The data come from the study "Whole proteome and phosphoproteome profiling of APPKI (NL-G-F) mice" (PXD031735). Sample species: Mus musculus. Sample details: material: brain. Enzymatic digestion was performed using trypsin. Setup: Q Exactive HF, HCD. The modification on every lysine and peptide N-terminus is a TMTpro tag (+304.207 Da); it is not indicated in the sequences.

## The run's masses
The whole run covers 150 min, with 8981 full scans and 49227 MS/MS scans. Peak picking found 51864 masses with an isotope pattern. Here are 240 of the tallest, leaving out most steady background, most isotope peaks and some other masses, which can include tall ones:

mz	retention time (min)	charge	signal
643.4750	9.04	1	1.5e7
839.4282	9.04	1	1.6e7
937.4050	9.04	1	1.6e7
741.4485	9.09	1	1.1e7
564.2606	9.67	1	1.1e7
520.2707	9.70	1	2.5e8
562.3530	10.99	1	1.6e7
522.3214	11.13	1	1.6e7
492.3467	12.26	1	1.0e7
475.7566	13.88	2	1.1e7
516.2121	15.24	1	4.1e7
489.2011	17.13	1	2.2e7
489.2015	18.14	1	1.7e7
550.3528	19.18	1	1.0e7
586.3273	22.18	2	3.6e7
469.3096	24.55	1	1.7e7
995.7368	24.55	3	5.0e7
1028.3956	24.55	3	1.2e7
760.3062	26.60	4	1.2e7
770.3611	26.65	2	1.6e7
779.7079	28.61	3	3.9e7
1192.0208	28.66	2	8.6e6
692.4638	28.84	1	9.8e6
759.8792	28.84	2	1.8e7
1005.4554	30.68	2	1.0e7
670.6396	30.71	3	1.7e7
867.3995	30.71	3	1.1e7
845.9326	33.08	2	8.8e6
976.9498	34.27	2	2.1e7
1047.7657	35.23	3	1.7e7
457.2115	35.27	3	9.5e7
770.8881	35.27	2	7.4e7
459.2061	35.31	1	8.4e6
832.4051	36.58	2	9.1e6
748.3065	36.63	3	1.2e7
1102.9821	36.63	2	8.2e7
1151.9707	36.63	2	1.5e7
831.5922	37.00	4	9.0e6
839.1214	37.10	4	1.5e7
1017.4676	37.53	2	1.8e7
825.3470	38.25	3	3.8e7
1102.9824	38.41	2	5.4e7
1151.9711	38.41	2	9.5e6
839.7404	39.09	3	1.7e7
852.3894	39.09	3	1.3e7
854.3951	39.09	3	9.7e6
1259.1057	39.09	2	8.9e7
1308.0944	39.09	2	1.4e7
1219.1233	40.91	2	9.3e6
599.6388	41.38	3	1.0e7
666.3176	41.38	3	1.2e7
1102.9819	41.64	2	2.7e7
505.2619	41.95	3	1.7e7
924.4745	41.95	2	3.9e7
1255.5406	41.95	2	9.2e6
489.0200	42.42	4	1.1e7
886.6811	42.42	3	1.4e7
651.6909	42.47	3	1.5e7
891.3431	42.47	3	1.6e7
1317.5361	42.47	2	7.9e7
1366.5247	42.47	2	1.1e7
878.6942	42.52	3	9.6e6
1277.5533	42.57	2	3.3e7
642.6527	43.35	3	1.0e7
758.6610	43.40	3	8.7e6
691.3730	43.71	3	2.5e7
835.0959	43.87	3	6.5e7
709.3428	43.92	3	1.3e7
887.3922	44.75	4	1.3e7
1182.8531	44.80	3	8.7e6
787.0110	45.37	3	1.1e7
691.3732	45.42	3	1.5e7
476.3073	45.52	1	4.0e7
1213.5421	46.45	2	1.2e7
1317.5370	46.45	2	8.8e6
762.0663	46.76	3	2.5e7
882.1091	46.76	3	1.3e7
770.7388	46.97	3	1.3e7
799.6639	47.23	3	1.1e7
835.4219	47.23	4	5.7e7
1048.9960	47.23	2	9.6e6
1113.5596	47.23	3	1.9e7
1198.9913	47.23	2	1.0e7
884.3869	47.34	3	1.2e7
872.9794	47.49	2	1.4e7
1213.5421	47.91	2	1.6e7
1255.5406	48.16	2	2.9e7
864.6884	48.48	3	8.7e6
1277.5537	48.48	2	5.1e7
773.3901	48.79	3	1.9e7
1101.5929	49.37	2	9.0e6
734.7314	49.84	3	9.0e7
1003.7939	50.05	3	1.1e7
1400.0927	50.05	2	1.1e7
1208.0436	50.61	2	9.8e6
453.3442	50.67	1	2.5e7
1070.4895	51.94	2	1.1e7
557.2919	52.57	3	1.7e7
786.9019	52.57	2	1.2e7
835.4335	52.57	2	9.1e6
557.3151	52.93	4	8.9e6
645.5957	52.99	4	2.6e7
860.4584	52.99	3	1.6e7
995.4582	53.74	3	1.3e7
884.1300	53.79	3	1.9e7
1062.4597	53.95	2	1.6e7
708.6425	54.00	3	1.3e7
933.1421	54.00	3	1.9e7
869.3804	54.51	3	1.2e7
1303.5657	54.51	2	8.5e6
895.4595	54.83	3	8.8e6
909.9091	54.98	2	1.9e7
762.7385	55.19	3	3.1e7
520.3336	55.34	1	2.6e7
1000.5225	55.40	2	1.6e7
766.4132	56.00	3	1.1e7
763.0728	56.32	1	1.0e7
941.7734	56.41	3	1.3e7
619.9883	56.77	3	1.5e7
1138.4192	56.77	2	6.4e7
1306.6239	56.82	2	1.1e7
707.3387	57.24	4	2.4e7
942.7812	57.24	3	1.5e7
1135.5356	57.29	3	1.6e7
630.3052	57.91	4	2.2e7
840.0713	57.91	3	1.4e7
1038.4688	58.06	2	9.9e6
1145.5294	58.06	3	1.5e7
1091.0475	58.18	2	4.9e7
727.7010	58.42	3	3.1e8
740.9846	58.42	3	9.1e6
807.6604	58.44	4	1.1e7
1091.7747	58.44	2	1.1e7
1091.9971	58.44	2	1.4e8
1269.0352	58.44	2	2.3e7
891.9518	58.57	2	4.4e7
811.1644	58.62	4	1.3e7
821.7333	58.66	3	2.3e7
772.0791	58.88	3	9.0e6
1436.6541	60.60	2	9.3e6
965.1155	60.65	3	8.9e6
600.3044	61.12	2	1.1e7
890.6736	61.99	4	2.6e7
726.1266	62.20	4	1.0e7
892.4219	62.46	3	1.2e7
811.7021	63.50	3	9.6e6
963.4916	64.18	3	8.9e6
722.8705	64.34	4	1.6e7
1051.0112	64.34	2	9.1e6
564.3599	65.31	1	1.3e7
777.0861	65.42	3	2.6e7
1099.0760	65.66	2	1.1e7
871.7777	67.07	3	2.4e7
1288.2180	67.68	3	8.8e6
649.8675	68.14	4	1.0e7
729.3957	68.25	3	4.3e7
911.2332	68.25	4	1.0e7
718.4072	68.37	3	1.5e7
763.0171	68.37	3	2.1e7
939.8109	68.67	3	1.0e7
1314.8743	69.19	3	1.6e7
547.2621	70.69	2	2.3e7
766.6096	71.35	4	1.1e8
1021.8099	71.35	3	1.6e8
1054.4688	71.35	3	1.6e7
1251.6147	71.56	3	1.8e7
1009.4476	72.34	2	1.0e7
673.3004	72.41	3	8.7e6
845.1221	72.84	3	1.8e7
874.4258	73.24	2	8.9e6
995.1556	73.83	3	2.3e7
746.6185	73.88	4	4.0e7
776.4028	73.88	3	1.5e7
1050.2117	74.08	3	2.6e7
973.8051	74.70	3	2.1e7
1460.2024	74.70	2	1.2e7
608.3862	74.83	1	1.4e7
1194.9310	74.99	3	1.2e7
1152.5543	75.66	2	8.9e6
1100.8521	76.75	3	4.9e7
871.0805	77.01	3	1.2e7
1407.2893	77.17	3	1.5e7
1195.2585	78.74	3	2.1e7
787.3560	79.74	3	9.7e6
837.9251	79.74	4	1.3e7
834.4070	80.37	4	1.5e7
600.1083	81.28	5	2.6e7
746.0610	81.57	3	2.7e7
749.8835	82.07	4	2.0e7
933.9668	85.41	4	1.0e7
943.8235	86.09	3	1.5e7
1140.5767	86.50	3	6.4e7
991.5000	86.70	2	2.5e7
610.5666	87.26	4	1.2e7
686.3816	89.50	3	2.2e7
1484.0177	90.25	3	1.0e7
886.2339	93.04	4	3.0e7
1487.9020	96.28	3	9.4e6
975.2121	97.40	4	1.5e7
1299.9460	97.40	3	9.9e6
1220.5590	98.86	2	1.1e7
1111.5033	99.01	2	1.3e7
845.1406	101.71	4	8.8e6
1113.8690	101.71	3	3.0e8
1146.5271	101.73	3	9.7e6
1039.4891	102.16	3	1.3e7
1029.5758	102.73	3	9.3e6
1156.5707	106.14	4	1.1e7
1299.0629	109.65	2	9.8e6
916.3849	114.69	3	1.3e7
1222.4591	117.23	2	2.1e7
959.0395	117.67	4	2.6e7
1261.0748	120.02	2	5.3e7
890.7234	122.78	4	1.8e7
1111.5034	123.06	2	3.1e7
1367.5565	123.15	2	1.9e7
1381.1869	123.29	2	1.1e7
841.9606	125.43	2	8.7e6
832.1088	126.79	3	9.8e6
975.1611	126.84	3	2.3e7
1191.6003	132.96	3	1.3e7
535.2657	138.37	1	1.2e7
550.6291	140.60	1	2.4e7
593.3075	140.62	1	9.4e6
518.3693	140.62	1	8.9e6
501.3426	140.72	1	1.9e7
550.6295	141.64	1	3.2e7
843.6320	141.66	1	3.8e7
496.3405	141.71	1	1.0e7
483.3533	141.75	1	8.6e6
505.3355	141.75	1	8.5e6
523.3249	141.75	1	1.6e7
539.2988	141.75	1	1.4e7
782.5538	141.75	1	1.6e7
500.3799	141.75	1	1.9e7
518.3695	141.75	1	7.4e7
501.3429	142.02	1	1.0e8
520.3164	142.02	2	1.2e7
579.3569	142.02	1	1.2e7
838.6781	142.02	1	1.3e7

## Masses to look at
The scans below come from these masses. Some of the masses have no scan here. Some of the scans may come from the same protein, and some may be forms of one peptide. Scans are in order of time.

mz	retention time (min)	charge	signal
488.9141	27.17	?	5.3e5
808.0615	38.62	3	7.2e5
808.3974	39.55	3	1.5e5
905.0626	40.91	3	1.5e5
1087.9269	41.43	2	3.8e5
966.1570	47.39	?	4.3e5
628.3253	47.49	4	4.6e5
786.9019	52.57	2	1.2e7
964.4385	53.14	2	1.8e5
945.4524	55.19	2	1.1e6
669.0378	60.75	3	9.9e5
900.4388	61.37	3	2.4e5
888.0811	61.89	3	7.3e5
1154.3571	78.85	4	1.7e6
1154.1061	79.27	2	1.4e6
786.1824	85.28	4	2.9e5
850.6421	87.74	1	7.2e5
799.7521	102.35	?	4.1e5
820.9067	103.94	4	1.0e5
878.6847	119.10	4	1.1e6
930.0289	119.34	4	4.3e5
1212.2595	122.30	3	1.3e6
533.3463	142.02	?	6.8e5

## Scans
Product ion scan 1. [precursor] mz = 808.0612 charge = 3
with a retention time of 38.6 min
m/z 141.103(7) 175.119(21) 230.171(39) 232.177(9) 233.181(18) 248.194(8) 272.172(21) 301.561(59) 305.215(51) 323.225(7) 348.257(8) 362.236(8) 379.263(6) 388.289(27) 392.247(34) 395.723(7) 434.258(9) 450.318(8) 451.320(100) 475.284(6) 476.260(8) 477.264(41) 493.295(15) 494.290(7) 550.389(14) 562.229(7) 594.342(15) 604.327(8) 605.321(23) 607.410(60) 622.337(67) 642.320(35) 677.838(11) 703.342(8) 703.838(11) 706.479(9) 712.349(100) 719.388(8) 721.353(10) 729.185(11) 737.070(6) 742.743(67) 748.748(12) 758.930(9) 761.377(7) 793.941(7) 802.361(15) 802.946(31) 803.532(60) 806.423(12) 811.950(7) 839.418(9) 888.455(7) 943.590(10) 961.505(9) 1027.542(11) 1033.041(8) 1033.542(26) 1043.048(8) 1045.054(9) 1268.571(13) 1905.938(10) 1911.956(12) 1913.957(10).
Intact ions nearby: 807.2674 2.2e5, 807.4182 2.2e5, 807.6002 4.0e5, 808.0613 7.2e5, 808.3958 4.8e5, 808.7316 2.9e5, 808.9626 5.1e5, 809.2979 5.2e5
Interpretation: STEPSHS[Phospho]RDAS[Phospho]PVGVK (0.90) or STEPS[Phospho]HSRDAS[Phospho]PVGVK (0.05)
Localization is not certain.
Fragment assignments (best match):
305.215 → tag ion
392.247 → b_1
451.320 → y_1
475.284 → b_2-H2O
493.295 → b_2
550.389 → y_2
594.342 → a_3
604.327 → b_3-H2O
607.410 → y_3
622.337 → b_3
642.320 → b_9-H3PO4^2
677.838 → b_10-H3PO4^2
706.479 → y_4
719.388 → b_4
803.532 → y_5
806.423 → b_5
943.590 → y_7-H3PO4

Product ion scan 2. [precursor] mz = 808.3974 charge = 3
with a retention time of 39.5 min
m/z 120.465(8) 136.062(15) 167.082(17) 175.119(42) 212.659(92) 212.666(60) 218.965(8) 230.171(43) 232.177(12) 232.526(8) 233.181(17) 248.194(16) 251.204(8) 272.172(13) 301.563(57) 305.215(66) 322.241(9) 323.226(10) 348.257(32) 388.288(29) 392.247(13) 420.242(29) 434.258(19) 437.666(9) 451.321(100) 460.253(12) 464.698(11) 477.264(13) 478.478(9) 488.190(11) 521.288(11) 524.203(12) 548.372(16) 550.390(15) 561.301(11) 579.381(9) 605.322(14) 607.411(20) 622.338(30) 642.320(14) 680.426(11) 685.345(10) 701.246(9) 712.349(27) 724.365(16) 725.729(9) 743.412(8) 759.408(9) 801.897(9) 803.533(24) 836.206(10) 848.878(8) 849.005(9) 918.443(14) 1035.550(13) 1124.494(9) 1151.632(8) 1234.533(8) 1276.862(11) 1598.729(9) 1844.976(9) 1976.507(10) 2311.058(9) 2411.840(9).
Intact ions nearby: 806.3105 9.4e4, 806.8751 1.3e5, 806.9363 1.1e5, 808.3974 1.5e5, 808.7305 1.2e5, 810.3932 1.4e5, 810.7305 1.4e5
Interpretation: STEPS[Phospho]HSRDAS[Phospho]PVGVK selected as M+1 (0.55) or STEPSHS[Phospho]RDAS[Phospho]PVGVK selected as M+1 (0.30) or none of these (0.15)
Localization is not certain.
Fragment assignments (best match):
305.215 → tag ion
392.247 → b_1
451.321 → y_1
521.288 → y_7^2
550.390 → y_2
607.411 → y_3
622.338 → b_3
642.320 → b_9-H3PO4^2
803.533 → y_5

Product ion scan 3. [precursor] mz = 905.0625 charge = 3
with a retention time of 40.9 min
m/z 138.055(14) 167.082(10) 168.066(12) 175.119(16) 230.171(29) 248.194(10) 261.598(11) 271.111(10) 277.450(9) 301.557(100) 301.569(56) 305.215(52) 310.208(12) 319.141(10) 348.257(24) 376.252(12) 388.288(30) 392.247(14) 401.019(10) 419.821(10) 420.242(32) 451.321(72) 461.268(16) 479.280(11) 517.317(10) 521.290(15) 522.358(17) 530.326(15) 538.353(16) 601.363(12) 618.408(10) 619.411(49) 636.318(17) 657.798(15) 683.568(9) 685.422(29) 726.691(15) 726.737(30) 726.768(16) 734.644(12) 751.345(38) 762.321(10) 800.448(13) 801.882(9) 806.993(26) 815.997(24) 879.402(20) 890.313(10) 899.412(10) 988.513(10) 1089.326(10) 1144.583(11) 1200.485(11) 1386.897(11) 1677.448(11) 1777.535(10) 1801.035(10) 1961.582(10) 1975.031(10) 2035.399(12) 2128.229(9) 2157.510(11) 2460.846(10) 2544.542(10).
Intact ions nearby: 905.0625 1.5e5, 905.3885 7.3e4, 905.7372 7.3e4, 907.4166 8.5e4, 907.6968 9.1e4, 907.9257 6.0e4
Interpretation: DTDDQES[Phospho]QHESEQDFSK (0.98)
Fragment assignments:
305.215 → tag ion
392.247 → a_1
420.242 → b_1
451.321 → y_1
521.290 → b_2
538.353 → y_2
636.318 → b_3
685.422 → y_3
751.345 → b_4
800.448 → y_4
879.402 → b_5
1144.583 → y_7

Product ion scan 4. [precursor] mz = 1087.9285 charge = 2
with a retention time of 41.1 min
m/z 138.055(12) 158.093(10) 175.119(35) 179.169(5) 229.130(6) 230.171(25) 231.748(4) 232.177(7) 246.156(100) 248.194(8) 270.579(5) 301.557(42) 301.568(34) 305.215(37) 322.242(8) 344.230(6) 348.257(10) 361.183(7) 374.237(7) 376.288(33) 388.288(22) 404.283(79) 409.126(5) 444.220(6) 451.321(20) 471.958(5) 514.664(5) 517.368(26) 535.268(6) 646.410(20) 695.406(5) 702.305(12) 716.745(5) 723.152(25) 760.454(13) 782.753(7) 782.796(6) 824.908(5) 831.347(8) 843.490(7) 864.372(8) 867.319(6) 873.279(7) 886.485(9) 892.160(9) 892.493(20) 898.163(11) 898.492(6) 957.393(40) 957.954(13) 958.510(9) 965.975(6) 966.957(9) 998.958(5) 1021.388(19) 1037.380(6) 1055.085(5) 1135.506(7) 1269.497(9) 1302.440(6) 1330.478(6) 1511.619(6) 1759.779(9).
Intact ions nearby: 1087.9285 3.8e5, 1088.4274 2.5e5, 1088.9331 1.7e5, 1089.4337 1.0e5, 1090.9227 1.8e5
Interpretation: VIENT[Phospho]DGS[Phospho]EEEM[Oxidation]DAR (0.99)
Fragment assignments:
158.093 → y_1-NH3
175.119 → y_1
229.130 → y_2-NH3
246.156 → y_2
305.215 → tag ion
361.183 → y_3
376.288 → a_1
404.283 → b_1
444.220 → y_4-CH4SO
517.368 → b_2
646.410 → b_3
702.305 → y_6-CH4SO
760.454 → b_4
831.347 → y_7-CH4SO
843.490 → b_5-H3PO4
958.510 → b_6-H3PO4
1021.388 → y_9-H3PO4

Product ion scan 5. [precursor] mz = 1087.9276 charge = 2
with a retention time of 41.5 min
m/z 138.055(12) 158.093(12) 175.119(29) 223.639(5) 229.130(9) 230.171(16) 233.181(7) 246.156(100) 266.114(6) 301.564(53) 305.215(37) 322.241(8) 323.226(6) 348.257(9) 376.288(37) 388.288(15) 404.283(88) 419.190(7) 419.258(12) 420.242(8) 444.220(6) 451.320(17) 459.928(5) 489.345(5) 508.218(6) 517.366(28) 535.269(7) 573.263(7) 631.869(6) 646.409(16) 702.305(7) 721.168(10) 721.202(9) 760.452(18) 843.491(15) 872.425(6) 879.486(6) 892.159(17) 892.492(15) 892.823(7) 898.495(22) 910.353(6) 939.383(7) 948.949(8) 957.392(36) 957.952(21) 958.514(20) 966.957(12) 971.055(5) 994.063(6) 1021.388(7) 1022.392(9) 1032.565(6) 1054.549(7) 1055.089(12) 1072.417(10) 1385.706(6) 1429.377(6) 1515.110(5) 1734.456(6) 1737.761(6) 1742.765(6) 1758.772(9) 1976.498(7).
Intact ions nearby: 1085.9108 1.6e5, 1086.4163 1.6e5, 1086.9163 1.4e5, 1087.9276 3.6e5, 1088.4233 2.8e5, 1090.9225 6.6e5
Same precursor as scan 4 and at about the same time. Recurring here: that scan's b_1, b_2, b_3, b_4, y_1 and y_2.
Interpretation: VIENT[Phospho]DGS[Phospho]EEEM[Oxidation]DAR (0.99)
Fragment assignments:
158.093 → y_1-NH3
175.119 → y_1
229.130 → y_2-NH3
246.156 → y_2
305.215 → tag ion
376.288 → a_1
404.283 → b_1
444.220 → y_4-CH4SO
508.218 → y_4
517.366 → b_2
573.263 → y_5-CH4SO
646.409 → b_3
702.305 → y_6-CH4SO
760.452 → b_4
843.491 → b_5-H3PO4
958.514 → b_6-H3PO4
1021.388 → y_9-H3PO4
1022.392 → y_9-H3PO4 13C

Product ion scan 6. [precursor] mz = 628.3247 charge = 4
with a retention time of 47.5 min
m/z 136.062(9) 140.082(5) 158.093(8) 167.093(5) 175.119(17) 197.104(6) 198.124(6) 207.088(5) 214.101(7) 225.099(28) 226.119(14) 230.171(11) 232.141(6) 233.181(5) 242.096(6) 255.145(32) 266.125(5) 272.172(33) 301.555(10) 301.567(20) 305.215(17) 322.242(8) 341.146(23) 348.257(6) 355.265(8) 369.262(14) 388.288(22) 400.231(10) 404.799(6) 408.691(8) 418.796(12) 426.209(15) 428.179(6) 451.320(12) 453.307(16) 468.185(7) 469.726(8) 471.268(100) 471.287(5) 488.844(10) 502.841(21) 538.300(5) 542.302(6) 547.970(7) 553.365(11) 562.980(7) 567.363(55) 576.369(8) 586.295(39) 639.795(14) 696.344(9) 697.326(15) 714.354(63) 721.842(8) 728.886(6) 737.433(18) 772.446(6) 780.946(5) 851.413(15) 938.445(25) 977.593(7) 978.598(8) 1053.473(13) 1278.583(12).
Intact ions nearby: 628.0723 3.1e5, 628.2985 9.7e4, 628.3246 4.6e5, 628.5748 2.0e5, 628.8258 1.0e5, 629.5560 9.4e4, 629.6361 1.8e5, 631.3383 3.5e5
Interpretation: KVS[Phospho]VEPQDSHQDAQPR selected as M+1 (0.90)
Fragment assignments:
158.093 → y_1-NH3
175.119 → y_1
197.104 → internal SH-CO
198.124 → internal PQ-CO
207.088 → internal SH-H2O
225.099 → internal SH
226.119 → internal PQ
255.145 → y_2-NH3
266.125 → internal HQ
272.172 → y_2
305.215 → tag ion
341.146 → internal PQD
369.262 → b_1^2
400.231 → y_3
418.796 → b_2^2
426.209 → y_7^2
428.179 → internal PQDS
453.307 → b_3-H3PO4^2
468.185 → internal QDSH
469.726 → y_8^2
471.268 → y_4
502.841 → b_4-H3PO4^2
567.363 → b_5-H3PO4^2
586.295 → y_5
639.795 → y_11^2
696.344 → y_6-H2O
697.326 → y_6-NH3
714.354 → y_6
737.433 → b_8-H3PO4^2
780.946 → b_9-H3PO4^2
851.413 → y_7
938.445 → y_8
1053.473 → y_9
1278.583 → y_11

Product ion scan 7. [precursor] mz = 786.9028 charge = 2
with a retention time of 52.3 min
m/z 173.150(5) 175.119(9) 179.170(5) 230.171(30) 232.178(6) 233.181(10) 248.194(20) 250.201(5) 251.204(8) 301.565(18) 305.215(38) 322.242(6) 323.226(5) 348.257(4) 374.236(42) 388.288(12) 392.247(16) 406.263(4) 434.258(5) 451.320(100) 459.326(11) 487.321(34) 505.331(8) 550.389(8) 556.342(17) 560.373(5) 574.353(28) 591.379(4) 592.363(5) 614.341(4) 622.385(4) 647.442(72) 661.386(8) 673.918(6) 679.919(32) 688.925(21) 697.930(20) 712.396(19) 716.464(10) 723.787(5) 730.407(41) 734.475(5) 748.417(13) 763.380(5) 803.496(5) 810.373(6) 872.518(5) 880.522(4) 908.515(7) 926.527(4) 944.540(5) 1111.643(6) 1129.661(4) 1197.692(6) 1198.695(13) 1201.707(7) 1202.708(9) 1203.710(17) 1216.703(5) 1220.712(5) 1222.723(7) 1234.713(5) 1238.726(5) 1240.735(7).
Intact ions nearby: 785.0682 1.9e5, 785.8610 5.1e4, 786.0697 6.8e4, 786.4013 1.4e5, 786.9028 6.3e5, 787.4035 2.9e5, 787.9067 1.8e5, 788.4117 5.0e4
Interpretation: SLS[Phospho]SS[Phospho]PVK (0.70) or SLSS[Phospho]S[Phospho]PVK (0.15) or SLS[Phospho]S[Phospho]SPVK (0.05)
Localization is not certain.
Fragment assignments (best match):
305.215 → tag ion
392.247 → b_1
451.320 → y_1
487.321 → b_2-H2O
505.331 → b_2
550.389 → y_2
574.353 → b_3-H3PO4
647.442 → y_3
661.386 → b_4-H3PO4
716.464 → y_4-H3PO4
803.496 → y_5-H3PO4

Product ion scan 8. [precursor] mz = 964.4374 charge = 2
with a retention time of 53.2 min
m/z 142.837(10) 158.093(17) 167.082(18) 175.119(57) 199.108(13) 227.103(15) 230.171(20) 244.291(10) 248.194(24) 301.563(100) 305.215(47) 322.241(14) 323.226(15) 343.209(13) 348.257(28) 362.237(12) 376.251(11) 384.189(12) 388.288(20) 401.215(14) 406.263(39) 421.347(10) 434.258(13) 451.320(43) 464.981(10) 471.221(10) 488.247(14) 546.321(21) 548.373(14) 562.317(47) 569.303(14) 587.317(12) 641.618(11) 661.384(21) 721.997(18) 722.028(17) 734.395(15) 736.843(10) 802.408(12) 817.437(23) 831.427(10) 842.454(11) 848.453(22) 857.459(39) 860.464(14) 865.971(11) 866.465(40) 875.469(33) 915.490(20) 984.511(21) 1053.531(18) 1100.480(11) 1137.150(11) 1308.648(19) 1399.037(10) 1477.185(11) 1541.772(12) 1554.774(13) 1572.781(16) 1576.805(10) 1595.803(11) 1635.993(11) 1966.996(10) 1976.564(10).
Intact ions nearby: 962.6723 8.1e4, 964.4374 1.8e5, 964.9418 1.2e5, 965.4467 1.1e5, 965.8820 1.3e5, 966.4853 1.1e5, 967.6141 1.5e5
Interpretation: TSS[Phospho]VSS[Phospho]ISQVSPER (0.60) or TSSVS[Phospho]S[Phospho]ISQVSPER (0.15) or TS[Phospho]SVSS[Phospho]ISQVSPER (0.15)
Localization is not certain.
Fragment assignments (best match):
158.093 → y_1-NH3
175.119 → y_1
305.215 → tag ion
384.189 → y_3-NH3
401.215 → y_3
406.263 → b_1
471.221 → y_4-NH3
488.247 → y_4
562.317 → b_3-H3PO4
569.303 → y_5-H2O
587.317 → y_5
661.384 → b_4-H3PO4
802.408 → y_7
915.490 → y_8
984.511 → y_9-H3PO4

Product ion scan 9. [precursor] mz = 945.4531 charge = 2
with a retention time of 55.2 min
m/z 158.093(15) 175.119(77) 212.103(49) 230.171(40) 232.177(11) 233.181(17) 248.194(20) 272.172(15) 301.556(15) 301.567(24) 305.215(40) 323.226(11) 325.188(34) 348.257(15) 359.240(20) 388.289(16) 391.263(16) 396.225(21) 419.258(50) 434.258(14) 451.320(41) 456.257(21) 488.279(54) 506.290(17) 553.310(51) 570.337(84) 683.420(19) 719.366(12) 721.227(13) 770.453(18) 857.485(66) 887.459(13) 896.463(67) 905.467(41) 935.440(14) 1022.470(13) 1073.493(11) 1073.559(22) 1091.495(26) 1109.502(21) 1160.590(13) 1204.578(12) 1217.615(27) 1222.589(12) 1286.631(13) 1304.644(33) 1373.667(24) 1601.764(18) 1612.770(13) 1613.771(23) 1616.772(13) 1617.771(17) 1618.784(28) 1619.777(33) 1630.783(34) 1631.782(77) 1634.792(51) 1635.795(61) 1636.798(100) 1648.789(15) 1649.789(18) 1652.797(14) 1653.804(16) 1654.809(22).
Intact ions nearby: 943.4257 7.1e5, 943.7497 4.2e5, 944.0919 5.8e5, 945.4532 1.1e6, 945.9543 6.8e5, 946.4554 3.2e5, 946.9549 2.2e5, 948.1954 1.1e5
Interpretation: NSS[Phospho]GSSESSLPNLAR (0.70) or NS[Phospho]SGSSESSLPNLAR (0.30)
Localization is not certain.
Fragment assignments (best match):
158.093 → y_1-NH3
175.119 → y_1
212.103 → internal PN
305.215 → tag ion
325.188 → internal LPN
359.240 → y_3
391.263 → a_1
396.225 → internal PNLA
419.258 → b_1
456.257 → y_4-NH3
488.279 → b_2-H2O
506.290 → b_2
553.310 → y_5-NH3
570.337 → y_5
683.420 → y_6
719.366 → b_5-H3PO4
770.453 → y_7
857.485 → y_8
896.463 → precursor-H3PO4^2
935.440 → b_7-H3PO4
1022.470 → b_8-H3PO4
1073.559 → y_10
1109.502 → b_9-H3PO4
1160.590 → y_11
1217.615 → y_12
1222.589 → b_10-H3PO4
1286.631 → y_13-H3PO4
1373.667 → y_14-H3PO4

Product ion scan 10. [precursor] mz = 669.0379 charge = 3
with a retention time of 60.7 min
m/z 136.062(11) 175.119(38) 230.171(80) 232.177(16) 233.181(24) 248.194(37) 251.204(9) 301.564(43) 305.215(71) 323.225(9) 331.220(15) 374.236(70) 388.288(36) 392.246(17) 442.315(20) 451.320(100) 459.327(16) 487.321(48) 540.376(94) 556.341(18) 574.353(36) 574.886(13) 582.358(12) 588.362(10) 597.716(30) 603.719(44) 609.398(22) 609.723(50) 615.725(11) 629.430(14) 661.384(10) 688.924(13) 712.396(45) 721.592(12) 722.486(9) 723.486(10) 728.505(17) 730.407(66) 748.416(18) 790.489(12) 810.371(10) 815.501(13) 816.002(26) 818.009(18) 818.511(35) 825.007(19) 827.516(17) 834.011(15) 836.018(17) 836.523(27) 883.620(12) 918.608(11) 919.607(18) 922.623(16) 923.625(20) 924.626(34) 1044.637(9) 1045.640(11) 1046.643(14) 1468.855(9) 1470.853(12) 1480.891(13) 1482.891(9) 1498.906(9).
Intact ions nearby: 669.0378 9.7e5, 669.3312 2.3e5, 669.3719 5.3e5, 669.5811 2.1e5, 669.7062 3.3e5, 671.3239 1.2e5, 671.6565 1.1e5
Interpretation: SLS[Phospho]SS[Phospho]PVKK (0.80) or SLSS[Phospho]S[Phospho]PVKK (0.10) or S[Phospho]LSSS[Phospho]PVKK (0.05)
Localization is not certain.
Fragment assignments (best match):
305.215 → tag ion
392.246 → b_1
442.315 → y_2^2
451.320 → y_1
487.321 → b_2-H2O
540.376 → y_4^2
574.353 → b_3-H3PO4
574.886 → y_5-H3PO4^2
629.430 → internal PVK
661.384 → b_4-H3PO4
883.620 → y_2

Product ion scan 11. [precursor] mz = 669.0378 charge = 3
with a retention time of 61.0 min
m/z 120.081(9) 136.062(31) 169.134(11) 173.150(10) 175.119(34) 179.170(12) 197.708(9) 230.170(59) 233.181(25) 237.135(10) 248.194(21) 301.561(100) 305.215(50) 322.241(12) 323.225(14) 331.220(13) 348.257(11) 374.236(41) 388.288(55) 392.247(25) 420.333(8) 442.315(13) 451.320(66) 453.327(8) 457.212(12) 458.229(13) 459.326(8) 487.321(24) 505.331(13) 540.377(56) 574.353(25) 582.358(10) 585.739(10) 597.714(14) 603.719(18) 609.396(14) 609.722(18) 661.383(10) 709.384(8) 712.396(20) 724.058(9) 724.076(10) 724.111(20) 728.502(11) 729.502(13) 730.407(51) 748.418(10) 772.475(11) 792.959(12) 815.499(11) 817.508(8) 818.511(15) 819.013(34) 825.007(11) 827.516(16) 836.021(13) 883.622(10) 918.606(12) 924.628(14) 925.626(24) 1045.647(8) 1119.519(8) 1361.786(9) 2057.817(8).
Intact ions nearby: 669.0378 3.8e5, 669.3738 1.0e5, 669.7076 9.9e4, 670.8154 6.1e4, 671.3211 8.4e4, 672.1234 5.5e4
Interpretation: SLS[Phospho]SS[Phospho]PVKK (0.80) or SLSS[Phospho]S[Phospho]PVKK (0.15)
Localization is not certain.
Fragment assignments (best match):
305.215 → tag ion
392.247 → b_1
442.315 → y_2^2
451.320 → y_1
487.321 → b_2-H2O
505.331 → b_2
540.377 → y_4^2
574.353 → b_3-H3PO4
661.383 → b_4-H3PO4
883.622 → y_2

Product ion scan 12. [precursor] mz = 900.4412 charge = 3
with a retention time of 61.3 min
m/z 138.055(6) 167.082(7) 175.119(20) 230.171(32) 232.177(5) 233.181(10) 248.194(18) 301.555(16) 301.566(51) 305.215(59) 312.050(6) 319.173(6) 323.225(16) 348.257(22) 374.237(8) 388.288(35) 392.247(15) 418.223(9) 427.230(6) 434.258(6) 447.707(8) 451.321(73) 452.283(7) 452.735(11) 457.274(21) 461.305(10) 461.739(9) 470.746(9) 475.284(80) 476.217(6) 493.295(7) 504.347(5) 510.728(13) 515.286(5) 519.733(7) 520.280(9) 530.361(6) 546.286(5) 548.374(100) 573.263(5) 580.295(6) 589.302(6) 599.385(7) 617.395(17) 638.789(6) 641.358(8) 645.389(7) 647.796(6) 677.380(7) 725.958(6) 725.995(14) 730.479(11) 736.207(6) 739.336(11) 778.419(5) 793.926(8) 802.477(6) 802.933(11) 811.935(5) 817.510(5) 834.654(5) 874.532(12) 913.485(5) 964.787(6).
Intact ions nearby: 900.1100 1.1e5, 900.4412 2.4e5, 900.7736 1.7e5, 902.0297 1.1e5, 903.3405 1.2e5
Interpretation: ST[Phospho]PSHGSVSSLNSTGSLS[Phospho]PK selected as M+1 (0.80) or STPS[Phospho]HGSVSSLNSTGSLS[Phospho]PK selected as M+1 (0.10)
Localization is not certain.
Fragment assignments (best match):
305.215 → tag ion
392.247 → b_1
427.230 → b_6-H3PO4^2
447.707 → b_5^2
451.321 → y_1
470.746 → b_7-H3PO4^2
475.284 → b_2-H3PO4
476.217 → b_6^2
510.728 → b_7-H2O^2
519.733 → b_7^2
520.280 → b_8-H3PO4^2
530.361 → y_2-H2O
548.374 → y_2
573.263 → b_2
617.395 → y_3-H3PO4
730.479 → y_4-H3PO4
739.336 → b_4-H2O
817.510 → y_5-H3PO4
874.532 → y_6-H3PO4

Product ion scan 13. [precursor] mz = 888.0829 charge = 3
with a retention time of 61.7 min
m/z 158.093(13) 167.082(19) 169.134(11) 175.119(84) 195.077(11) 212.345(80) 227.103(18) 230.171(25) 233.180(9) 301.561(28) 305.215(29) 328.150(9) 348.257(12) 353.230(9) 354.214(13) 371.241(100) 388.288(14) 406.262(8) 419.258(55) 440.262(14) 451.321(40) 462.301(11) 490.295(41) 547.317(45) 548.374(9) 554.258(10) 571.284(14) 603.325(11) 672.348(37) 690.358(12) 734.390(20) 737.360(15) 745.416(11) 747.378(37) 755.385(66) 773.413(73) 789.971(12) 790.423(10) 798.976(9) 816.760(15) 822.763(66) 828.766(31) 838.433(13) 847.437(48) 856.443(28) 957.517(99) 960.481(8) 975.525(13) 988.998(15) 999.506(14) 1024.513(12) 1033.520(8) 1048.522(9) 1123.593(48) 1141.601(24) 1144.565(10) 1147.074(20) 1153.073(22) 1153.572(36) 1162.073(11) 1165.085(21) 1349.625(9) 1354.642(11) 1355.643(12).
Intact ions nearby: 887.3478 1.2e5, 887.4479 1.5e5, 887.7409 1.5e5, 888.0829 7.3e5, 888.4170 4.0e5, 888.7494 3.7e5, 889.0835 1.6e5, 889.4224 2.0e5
Interpretation: NAGPEPETSRPS[Phospho]PLGSYS[Phospho]PVR (0.70) or NAGPEPETS[Phospho]RPSPLGSYS[Phospho]PVR (0.20) or NAGPEPET[Phospho]SRPSPLGSYS[Phospho]PVR (0.05)
Localization is not certain.
Fragment assignments (best match):
158.093 → y_1-NH3
175.119 → y_1
227.103 → internal PE
305.215 → tag ion
328.150 → internal PET
353.230 → y_3-H2O
354.214 → y_3-NH3
371.241 → y_3
419.258 → b_1
440.262 → y_4-H3PO4
462.301 → a_2
490.295 → b_2
547.317 → b_3
571.284 → internal PETSR
603.325 → y_5-H3PO4
672.348 → b_10^2
690.358 → y_6-H3PO4
745.416 → a_5
747.378 → y_7-H3PO4
755.385 → b_12-H3PO4^2
773.413 → b_5
957.517 → y_9-H3PO4
999.506 → b_7

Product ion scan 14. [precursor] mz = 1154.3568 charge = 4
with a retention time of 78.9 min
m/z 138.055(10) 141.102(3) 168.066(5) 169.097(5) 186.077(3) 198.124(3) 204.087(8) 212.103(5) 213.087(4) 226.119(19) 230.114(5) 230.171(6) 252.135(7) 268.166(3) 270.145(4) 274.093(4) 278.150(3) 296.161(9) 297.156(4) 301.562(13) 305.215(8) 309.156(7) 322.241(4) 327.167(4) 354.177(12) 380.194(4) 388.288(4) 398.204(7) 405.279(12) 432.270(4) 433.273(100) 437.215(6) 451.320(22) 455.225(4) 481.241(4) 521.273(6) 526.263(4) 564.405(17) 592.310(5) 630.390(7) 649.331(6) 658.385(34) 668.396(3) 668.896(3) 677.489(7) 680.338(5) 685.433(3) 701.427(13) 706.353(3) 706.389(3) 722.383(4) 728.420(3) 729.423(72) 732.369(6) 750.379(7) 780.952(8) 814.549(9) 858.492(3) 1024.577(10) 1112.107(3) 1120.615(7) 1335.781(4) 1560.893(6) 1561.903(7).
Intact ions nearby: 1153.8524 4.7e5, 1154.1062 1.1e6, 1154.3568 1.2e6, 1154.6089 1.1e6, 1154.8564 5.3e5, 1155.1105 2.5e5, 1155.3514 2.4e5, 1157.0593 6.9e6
Interpretation: QPQAPPTPQQTPATQTQGLPTQAQAT[Phospho]PQHQQQHLLK selected as M+2 (0.55) or QPQAPPTPQQTPATQTQGLPT[Phospho]QAQATPQHQQQHLLK selected as M+2 (0.15) or QPQAPPTPQQT[Phospho]PATQTQGLPTQAQATPQHQQQHLLK selected as M+2 (0.10) or none of these (0.20)
Localization is not certain.
Fragment assignments (best match):
141.102 → internal AP-CO
169.097 → internal AP
198.124 → internal PQ-CO
212.103 → internal QT-H2O
226.119 → internal PQ
230.114 → internal QT
252.135 → internal TPA-H2O
268.166 → internal GLP
270.145 → internal TPA
278.150 → internal PPT-H2O
296.161 → internal PPT
297.156 → internal PQA
305.215 → tag ion
309.156 → internal TPQ-H2O
327.167 → internal TPQ
354.177 → internal PQQ
398.204 → internal QTPA
405.279 → a_1
433.273 → b_1
451.320 → y_1
455.225 → internal TPQQ
521.273 → internal PPTPQ
526.263 → internal PTQAQ
564.405 → y_2
592.310 → internal PQAPPT
630.390 → a_3
649.331 → internal PPTPQQ
658.385 → b_3
668.396 → y_8^2
668.896 → y_8^2 13C
677.489 → y_3
701.427 → a_4
729.423 → b_4
780.952 → y_10^2
814.549 → y_4
1024.577 → b_7
1120.615 → y_17-H3PO4^2
1335.781 → y_8
1560.893 → y_10
1561.903 → y_10 13C

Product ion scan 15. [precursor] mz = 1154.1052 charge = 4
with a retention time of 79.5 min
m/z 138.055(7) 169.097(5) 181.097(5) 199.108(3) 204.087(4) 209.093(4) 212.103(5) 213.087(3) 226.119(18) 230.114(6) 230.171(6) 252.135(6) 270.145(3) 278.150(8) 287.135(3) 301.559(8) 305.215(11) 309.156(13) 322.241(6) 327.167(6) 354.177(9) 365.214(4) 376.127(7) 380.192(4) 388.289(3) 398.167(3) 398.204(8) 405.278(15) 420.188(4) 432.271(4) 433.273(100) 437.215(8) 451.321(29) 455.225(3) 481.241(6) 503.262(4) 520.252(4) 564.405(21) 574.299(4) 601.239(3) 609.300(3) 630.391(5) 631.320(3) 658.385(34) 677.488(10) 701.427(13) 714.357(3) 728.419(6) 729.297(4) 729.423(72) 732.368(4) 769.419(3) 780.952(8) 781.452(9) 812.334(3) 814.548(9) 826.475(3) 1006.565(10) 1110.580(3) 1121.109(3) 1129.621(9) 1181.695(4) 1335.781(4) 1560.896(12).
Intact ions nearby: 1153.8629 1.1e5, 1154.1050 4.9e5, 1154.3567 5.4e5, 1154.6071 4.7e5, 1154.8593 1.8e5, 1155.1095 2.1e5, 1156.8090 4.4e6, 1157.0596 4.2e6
Interpretation: QPQAPPT[Phospho]PQQTPATQTQGLPTQAQATPQHQQQHLLK selected as M+1 (0.55) or QPQAPPTPQQT[Phospho]PATQTQGLPTQAQATPQHQQQHLLK selected as M+1 (0.20) or none of these (0.25)
Localization is not certain.
Fragment assignments (best match):
169.097 → internal AP
181.097 → internal TP-H2O
199.108 → internal TP
212.103 → internal QT-H2O
226.119 → internal PQ
230.114 → internal QT
252.135 → internal TPA-H2O
270.145 → internal TPA
287.135 → internal TQG
305.215 → tag ion
309.156 → internal QTP-H2O
327.167 → internal QTP
354.177 → internal PQQ
376.127 → internal PPT[Phospho]
398.204 → internal QTPA
405.278 → a_1
433.273 → b_1
451.321 → y_1
455.225 → internal PQQT
564.405 → y_2
601.239 → internal PPT[Phospho]PQ
630.391 → a_3
658.385 → b_3
677.488 → y_3
701.427 → a_4
729.297 → internal PPT[Phospho]PQQ
729.423 → b_4
780.952 → y_10^2
781.452 → y_10^2 13C
814.548 → y_4
826.475 → b_5
1006.565 → b_7-H3PO4
1121.109 → y_17-NH3^2
1129.621 → y_17^2
1181.695 → y_7-NH3
1335.781 → y_8
1560.896 → y_10

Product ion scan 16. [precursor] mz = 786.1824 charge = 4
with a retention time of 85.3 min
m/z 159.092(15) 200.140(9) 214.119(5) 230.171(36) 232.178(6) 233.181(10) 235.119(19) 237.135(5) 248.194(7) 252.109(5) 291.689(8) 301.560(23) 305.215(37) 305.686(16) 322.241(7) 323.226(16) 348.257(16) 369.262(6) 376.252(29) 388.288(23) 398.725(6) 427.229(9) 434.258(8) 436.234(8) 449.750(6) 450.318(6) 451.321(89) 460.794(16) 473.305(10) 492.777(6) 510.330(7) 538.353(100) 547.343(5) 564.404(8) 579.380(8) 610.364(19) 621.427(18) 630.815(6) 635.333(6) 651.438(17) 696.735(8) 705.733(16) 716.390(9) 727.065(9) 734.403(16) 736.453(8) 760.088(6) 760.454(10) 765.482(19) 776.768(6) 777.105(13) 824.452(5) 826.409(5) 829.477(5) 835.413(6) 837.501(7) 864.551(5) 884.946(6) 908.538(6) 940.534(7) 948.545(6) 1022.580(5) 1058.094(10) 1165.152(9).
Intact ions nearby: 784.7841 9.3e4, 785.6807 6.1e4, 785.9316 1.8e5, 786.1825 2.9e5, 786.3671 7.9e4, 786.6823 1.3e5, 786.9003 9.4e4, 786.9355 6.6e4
Interpretation: KNS[Phospho]VSINRPAM[Oxidation]SASEVNISK selected as M+1 (0.90)
Fragment assignments:
305.215 → tag ion
369.262 → b_1^2
451.321 → y_1
460.794 → b_3-H3PO4^2
510.330 → b_4-H3PO4^2
538.353 → y_2
651.438 → y_3
716.390 → b_7^2
765.482 → y_4
864.551 → y_5

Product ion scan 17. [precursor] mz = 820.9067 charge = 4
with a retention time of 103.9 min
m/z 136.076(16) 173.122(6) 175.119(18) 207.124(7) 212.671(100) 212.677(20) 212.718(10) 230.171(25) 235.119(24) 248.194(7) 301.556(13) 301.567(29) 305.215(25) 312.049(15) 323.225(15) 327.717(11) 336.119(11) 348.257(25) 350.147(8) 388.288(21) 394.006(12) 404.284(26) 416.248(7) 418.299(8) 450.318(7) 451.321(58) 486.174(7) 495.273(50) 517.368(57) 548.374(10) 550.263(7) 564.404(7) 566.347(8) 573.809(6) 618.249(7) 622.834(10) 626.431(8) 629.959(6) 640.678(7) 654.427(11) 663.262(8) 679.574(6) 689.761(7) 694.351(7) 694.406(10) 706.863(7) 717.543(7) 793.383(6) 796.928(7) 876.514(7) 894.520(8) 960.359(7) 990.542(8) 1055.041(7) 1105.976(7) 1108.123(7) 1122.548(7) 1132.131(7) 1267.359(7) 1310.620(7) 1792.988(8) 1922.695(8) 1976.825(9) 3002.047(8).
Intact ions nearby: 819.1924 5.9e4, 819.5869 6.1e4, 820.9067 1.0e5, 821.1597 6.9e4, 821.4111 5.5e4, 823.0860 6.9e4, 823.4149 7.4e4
Interpretation: VLHYGDLEES[Phospho]PQGEVPHDSLQDK (0.90)
Fragment assignments:
136.076 → Y immonium
305.215 → tag ion
327.717 → b_3^2
336.119 → internal YGD
350.147 → internal PHD
404.284 → b_1
451.321 → y_1
495.273 → b_6^2
517.368 → b_2
550.263 → internal PHDSL
566.347 → y_2
573.809 → y_7^2
626.431 → a_3
654.427 → b_3
694.406 → y_3
876.514 → y_5-H2O
894.520 → y_5

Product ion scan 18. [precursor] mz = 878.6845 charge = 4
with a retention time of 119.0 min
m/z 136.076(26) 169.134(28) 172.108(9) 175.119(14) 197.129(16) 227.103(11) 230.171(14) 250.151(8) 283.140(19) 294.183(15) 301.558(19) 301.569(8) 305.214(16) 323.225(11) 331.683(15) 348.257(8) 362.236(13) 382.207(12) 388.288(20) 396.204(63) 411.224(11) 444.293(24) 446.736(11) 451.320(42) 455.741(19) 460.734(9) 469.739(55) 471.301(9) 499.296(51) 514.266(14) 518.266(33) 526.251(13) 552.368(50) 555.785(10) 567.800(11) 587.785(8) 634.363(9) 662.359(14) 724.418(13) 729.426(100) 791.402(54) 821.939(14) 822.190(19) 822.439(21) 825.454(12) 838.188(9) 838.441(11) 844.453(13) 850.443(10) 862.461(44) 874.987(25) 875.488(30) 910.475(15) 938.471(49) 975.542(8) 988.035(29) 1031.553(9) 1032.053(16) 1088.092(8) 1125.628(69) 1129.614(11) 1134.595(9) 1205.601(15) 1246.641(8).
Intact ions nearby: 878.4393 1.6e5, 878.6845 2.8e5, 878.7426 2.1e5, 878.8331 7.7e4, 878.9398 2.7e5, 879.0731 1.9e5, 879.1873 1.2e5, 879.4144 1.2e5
Interpretation: ELDEAT[Phospho]ESNEAM[Oxidation]GREVNALKS[Phospho]K selected as M+2 (0.25) or ELDEATES[Phospho]NEAM[Oxidation]GREVNALKS[Phospho]K selected as M+2 (0.15) or ELDEAT[Phospho]ES[Phospho]NEAM[Oxidation]GREVNALKSK selected as M+2 (0.10) or none of these (0.50)
Localization is not certain.
Fragment assignments (best match):
451.320 → y_1
634.363 → a_3
662.359 → b_3
724.418 → y_7^2
791.402 → b_4
844.453 → b_5-H2O
862.461 → b_5

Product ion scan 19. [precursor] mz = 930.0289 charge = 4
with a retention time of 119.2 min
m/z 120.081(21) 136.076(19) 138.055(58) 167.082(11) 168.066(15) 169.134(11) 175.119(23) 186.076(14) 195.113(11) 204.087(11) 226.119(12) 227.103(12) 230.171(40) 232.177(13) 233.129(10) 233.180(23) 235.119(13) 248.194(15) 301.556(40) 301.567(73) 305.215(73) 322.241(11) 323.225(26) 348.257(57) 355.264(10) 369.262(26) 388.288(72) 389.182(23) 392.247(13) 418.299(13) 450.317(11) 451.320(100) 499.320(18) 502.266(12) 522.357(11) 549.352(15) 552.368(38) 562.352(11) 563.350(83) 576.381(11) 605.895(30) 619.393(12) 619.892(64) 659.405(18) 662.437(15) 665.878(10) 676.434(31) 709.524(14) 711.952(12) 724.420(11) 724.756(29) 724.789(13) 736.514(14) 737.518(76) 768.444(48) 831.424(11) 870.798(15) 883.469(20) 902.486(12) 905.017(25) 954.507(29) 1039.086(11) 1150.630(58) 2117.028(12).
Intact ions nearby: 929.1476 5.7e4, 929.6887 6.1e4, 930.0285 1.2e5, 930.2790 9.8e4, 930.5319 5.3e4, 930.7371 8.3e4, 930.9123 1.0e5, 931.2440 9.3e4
Interpretation: KPYQLIAQDNEPEKPVADSETK (0.99)
Fragment assignments:
136.076 → Y immonium
305.215 → tag ion
369.262 → b_1^2
389.182 → internal PYQ
451.320 → y_1
499.320 → b_3^2
502.266 → internal PYQL
552.368 → y_2
563.350 → b_4^2
619.892 → b_5^2
659.405 → internal PEK
676.434 → b_6^2
709.524 → a_1
711.952 → b_7^2
737.518 → b_1
768.444 → y_4
883.469 → y_5
905.017 → y_11^2
954.507 → y_6
1150.630 → y_8

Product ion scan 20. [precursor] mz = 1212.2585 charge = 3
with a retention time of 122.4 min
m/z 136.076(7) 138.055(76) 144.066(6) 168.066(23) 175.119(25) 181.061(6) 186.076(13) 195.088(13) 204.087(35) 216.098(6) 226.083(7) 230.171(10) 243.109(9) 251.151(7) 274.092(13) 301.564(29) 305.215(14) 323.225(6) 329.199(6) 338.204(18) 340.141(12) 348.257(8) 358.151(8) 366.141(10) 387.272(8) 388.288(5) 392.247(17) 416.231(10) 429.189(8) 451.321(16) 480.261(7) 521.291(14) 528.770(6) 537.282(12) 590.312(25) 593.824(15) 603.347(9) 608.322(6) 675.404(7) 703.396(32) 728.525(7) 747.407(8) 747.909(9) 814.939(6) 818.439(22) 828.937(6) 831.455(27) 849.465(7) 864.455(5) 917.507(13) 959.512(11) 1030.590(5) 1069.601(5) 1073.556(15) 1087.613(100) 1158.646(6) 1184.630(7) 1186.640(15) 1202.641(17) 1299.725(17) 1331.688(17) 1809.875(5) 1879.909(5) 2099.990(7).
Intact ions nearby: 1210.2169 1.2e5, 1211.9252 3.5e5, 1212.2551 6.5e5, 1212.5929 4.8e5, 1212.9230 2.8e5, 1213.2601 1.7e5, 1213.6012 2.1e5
Interpretation: SES[Phospho]LQQNLLHGYAFSQDENGIVSQSEVIR selected as M+2 (0.99)
Fragment assignments:
136.076 → Y immonium
175.119 → y_1
195.088 → internal HG
216.098 → internal SQ
243.109 → internal QN
251.151 → internal LH
305.215 → tag ion
358.151 → internal HGY
387.272 → y_3
392.247 → b_1
429.189 → internal HGYA
521.291 → b_2
590.312 → b_3-H3PO4
603.347 → y_5
703.396 → b_4-H3PO4
747.407 → b_11-H3PO4^2
747.909 → b_11-H3PO4^2 13C
818.439 → y_7
828.937 → b_12-H3PO4^2
831.455 → b_5-H3PO4
864.455 → b_13-H3PO4^2
917.507 → y_8
959.512 → b_6-H3PO4
1030.590 → y_9
1069.601 → y_10-H2O
1073.556 → b_7-H3PO4
1087.613 → y_10
1184.630 → y_11-NH3
1186.640 → b_8-H3PO4
1299.725 → b_9-H3PO4

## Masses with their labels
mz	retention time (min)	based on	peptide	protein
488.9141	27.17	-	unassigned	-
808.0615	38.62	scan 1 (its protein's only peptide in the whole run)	STEPSHS[Phospho]RDAS[Phospho]PVGVK (site uncertain)	Cacng2 (rests on one peptide)
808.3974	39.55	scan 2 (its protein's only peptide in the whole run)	STEPS[Phospho]HSRDAS[Phospho]PVGVK selected as M+1 (site uncertain)	Cacng2 (rests on one peptide)
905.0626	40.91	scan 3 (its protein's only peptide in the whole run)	DTDDQES[Phospho]QHESEQDFSK	Kcnv1 (rests on one peptide)
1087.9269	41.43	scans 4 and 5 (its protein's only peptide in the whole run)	VIENT[Phospho]DGS[Phospho]EEEM[Oxidation]DAR	Myh11 (rests on one peptide)
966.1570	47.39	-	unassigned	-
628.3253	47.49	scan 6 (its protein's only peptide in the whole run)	KVS[Phospho]VEPQDSHQDAQPR selected as M+1	Slco2b1 (rests on one peptide)
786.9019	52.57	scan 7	SLS[Phospho]SS[Phospho]PVK (site uncertain)	Cdc42ep4
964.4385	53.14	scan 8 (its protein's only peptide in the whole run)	TSS[Phospho]VSS[Phospho]ISQVSPER (site uncertain)	Pi4ka (rests on one peptide)
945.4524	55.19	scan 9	NSS[Phospho]GSSESSLPNLAR (site uncertain)	Aak1
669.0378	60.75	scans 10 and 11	SLS[Phospho]SS[Phospho]PVKK (site uncertain)	Cdc42ep4
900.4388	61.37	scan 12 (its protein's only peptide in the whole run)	ST[Phospho]PSHGSVSSLNSTGSLS[Phospho]PK selected as M+1 (site uncertain)	Eps15l1 (rests on one peptide)
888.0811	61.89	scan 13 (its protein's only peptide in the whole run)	NAGPEPETSRPS[Phospho]PLGSYS[Phospho]PVR (site uncertain)	Rusc2 (rests on one peptide)
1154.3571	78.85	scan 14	QPQAPPTPQQTPATQTQGLPTQAQAT[Phospho]PQHQQQHLLK selected as M+2 (site uncertain)	Aak1
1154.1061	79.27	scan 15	QPQAPPT[Phospho]PQQTPATQTQGLPTQAQATPQHQQQHLLK selected as M+1 (uncertain)	Aak1, if the peptide is right
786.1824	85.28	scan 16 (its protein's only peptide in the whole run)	KNS[Phospho]VSINRPAM[Oxidation]SASEVNISK selected as M+1	Ddhd2 (rests on one peptide)
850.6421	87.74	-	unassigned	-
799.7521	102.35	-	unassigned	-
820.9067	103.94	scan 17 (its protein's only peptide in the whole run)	VLHYGDLEES[Phospho]PQGEVPHDSLQDK	Elmo1 (rests on one peptide)
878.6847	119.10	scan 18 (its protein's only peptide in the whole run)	ELDEAT[Phospho]ESNEAM[Oxidation]GREVNALKS[Phospho]K selected as M+2 (only a guess)	Myh11, if the peptide is right (rests on one peptide)
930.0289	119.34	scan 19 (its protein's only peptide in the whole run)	KPYQLIAQDNEPEKPVADSETK	Slc1a3 (rests on one peptide)
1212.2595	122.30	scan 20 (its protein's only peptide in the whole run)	SES[Phospho]LQQNLLHGYAFSQDENGIVSQSEVIR selected as M+2	Atp8a1 (rests on one peptide)
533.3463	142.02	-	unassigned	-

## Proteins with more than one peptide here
- Scans 7, 10 and 11: 2 peptides of Cdc42 effector protein 4 (Cdc42ep4, Q9JM96). These scans cover residues 136-144 of its 349 residues.
- Scans 9 and 14: 2 peptides of AP2-associated protein kinase 1 (Aak1, Q3UHJ0). These scans cover residues 435-470 and 934-948 of its 959 residues. Scan 15 may belong here too.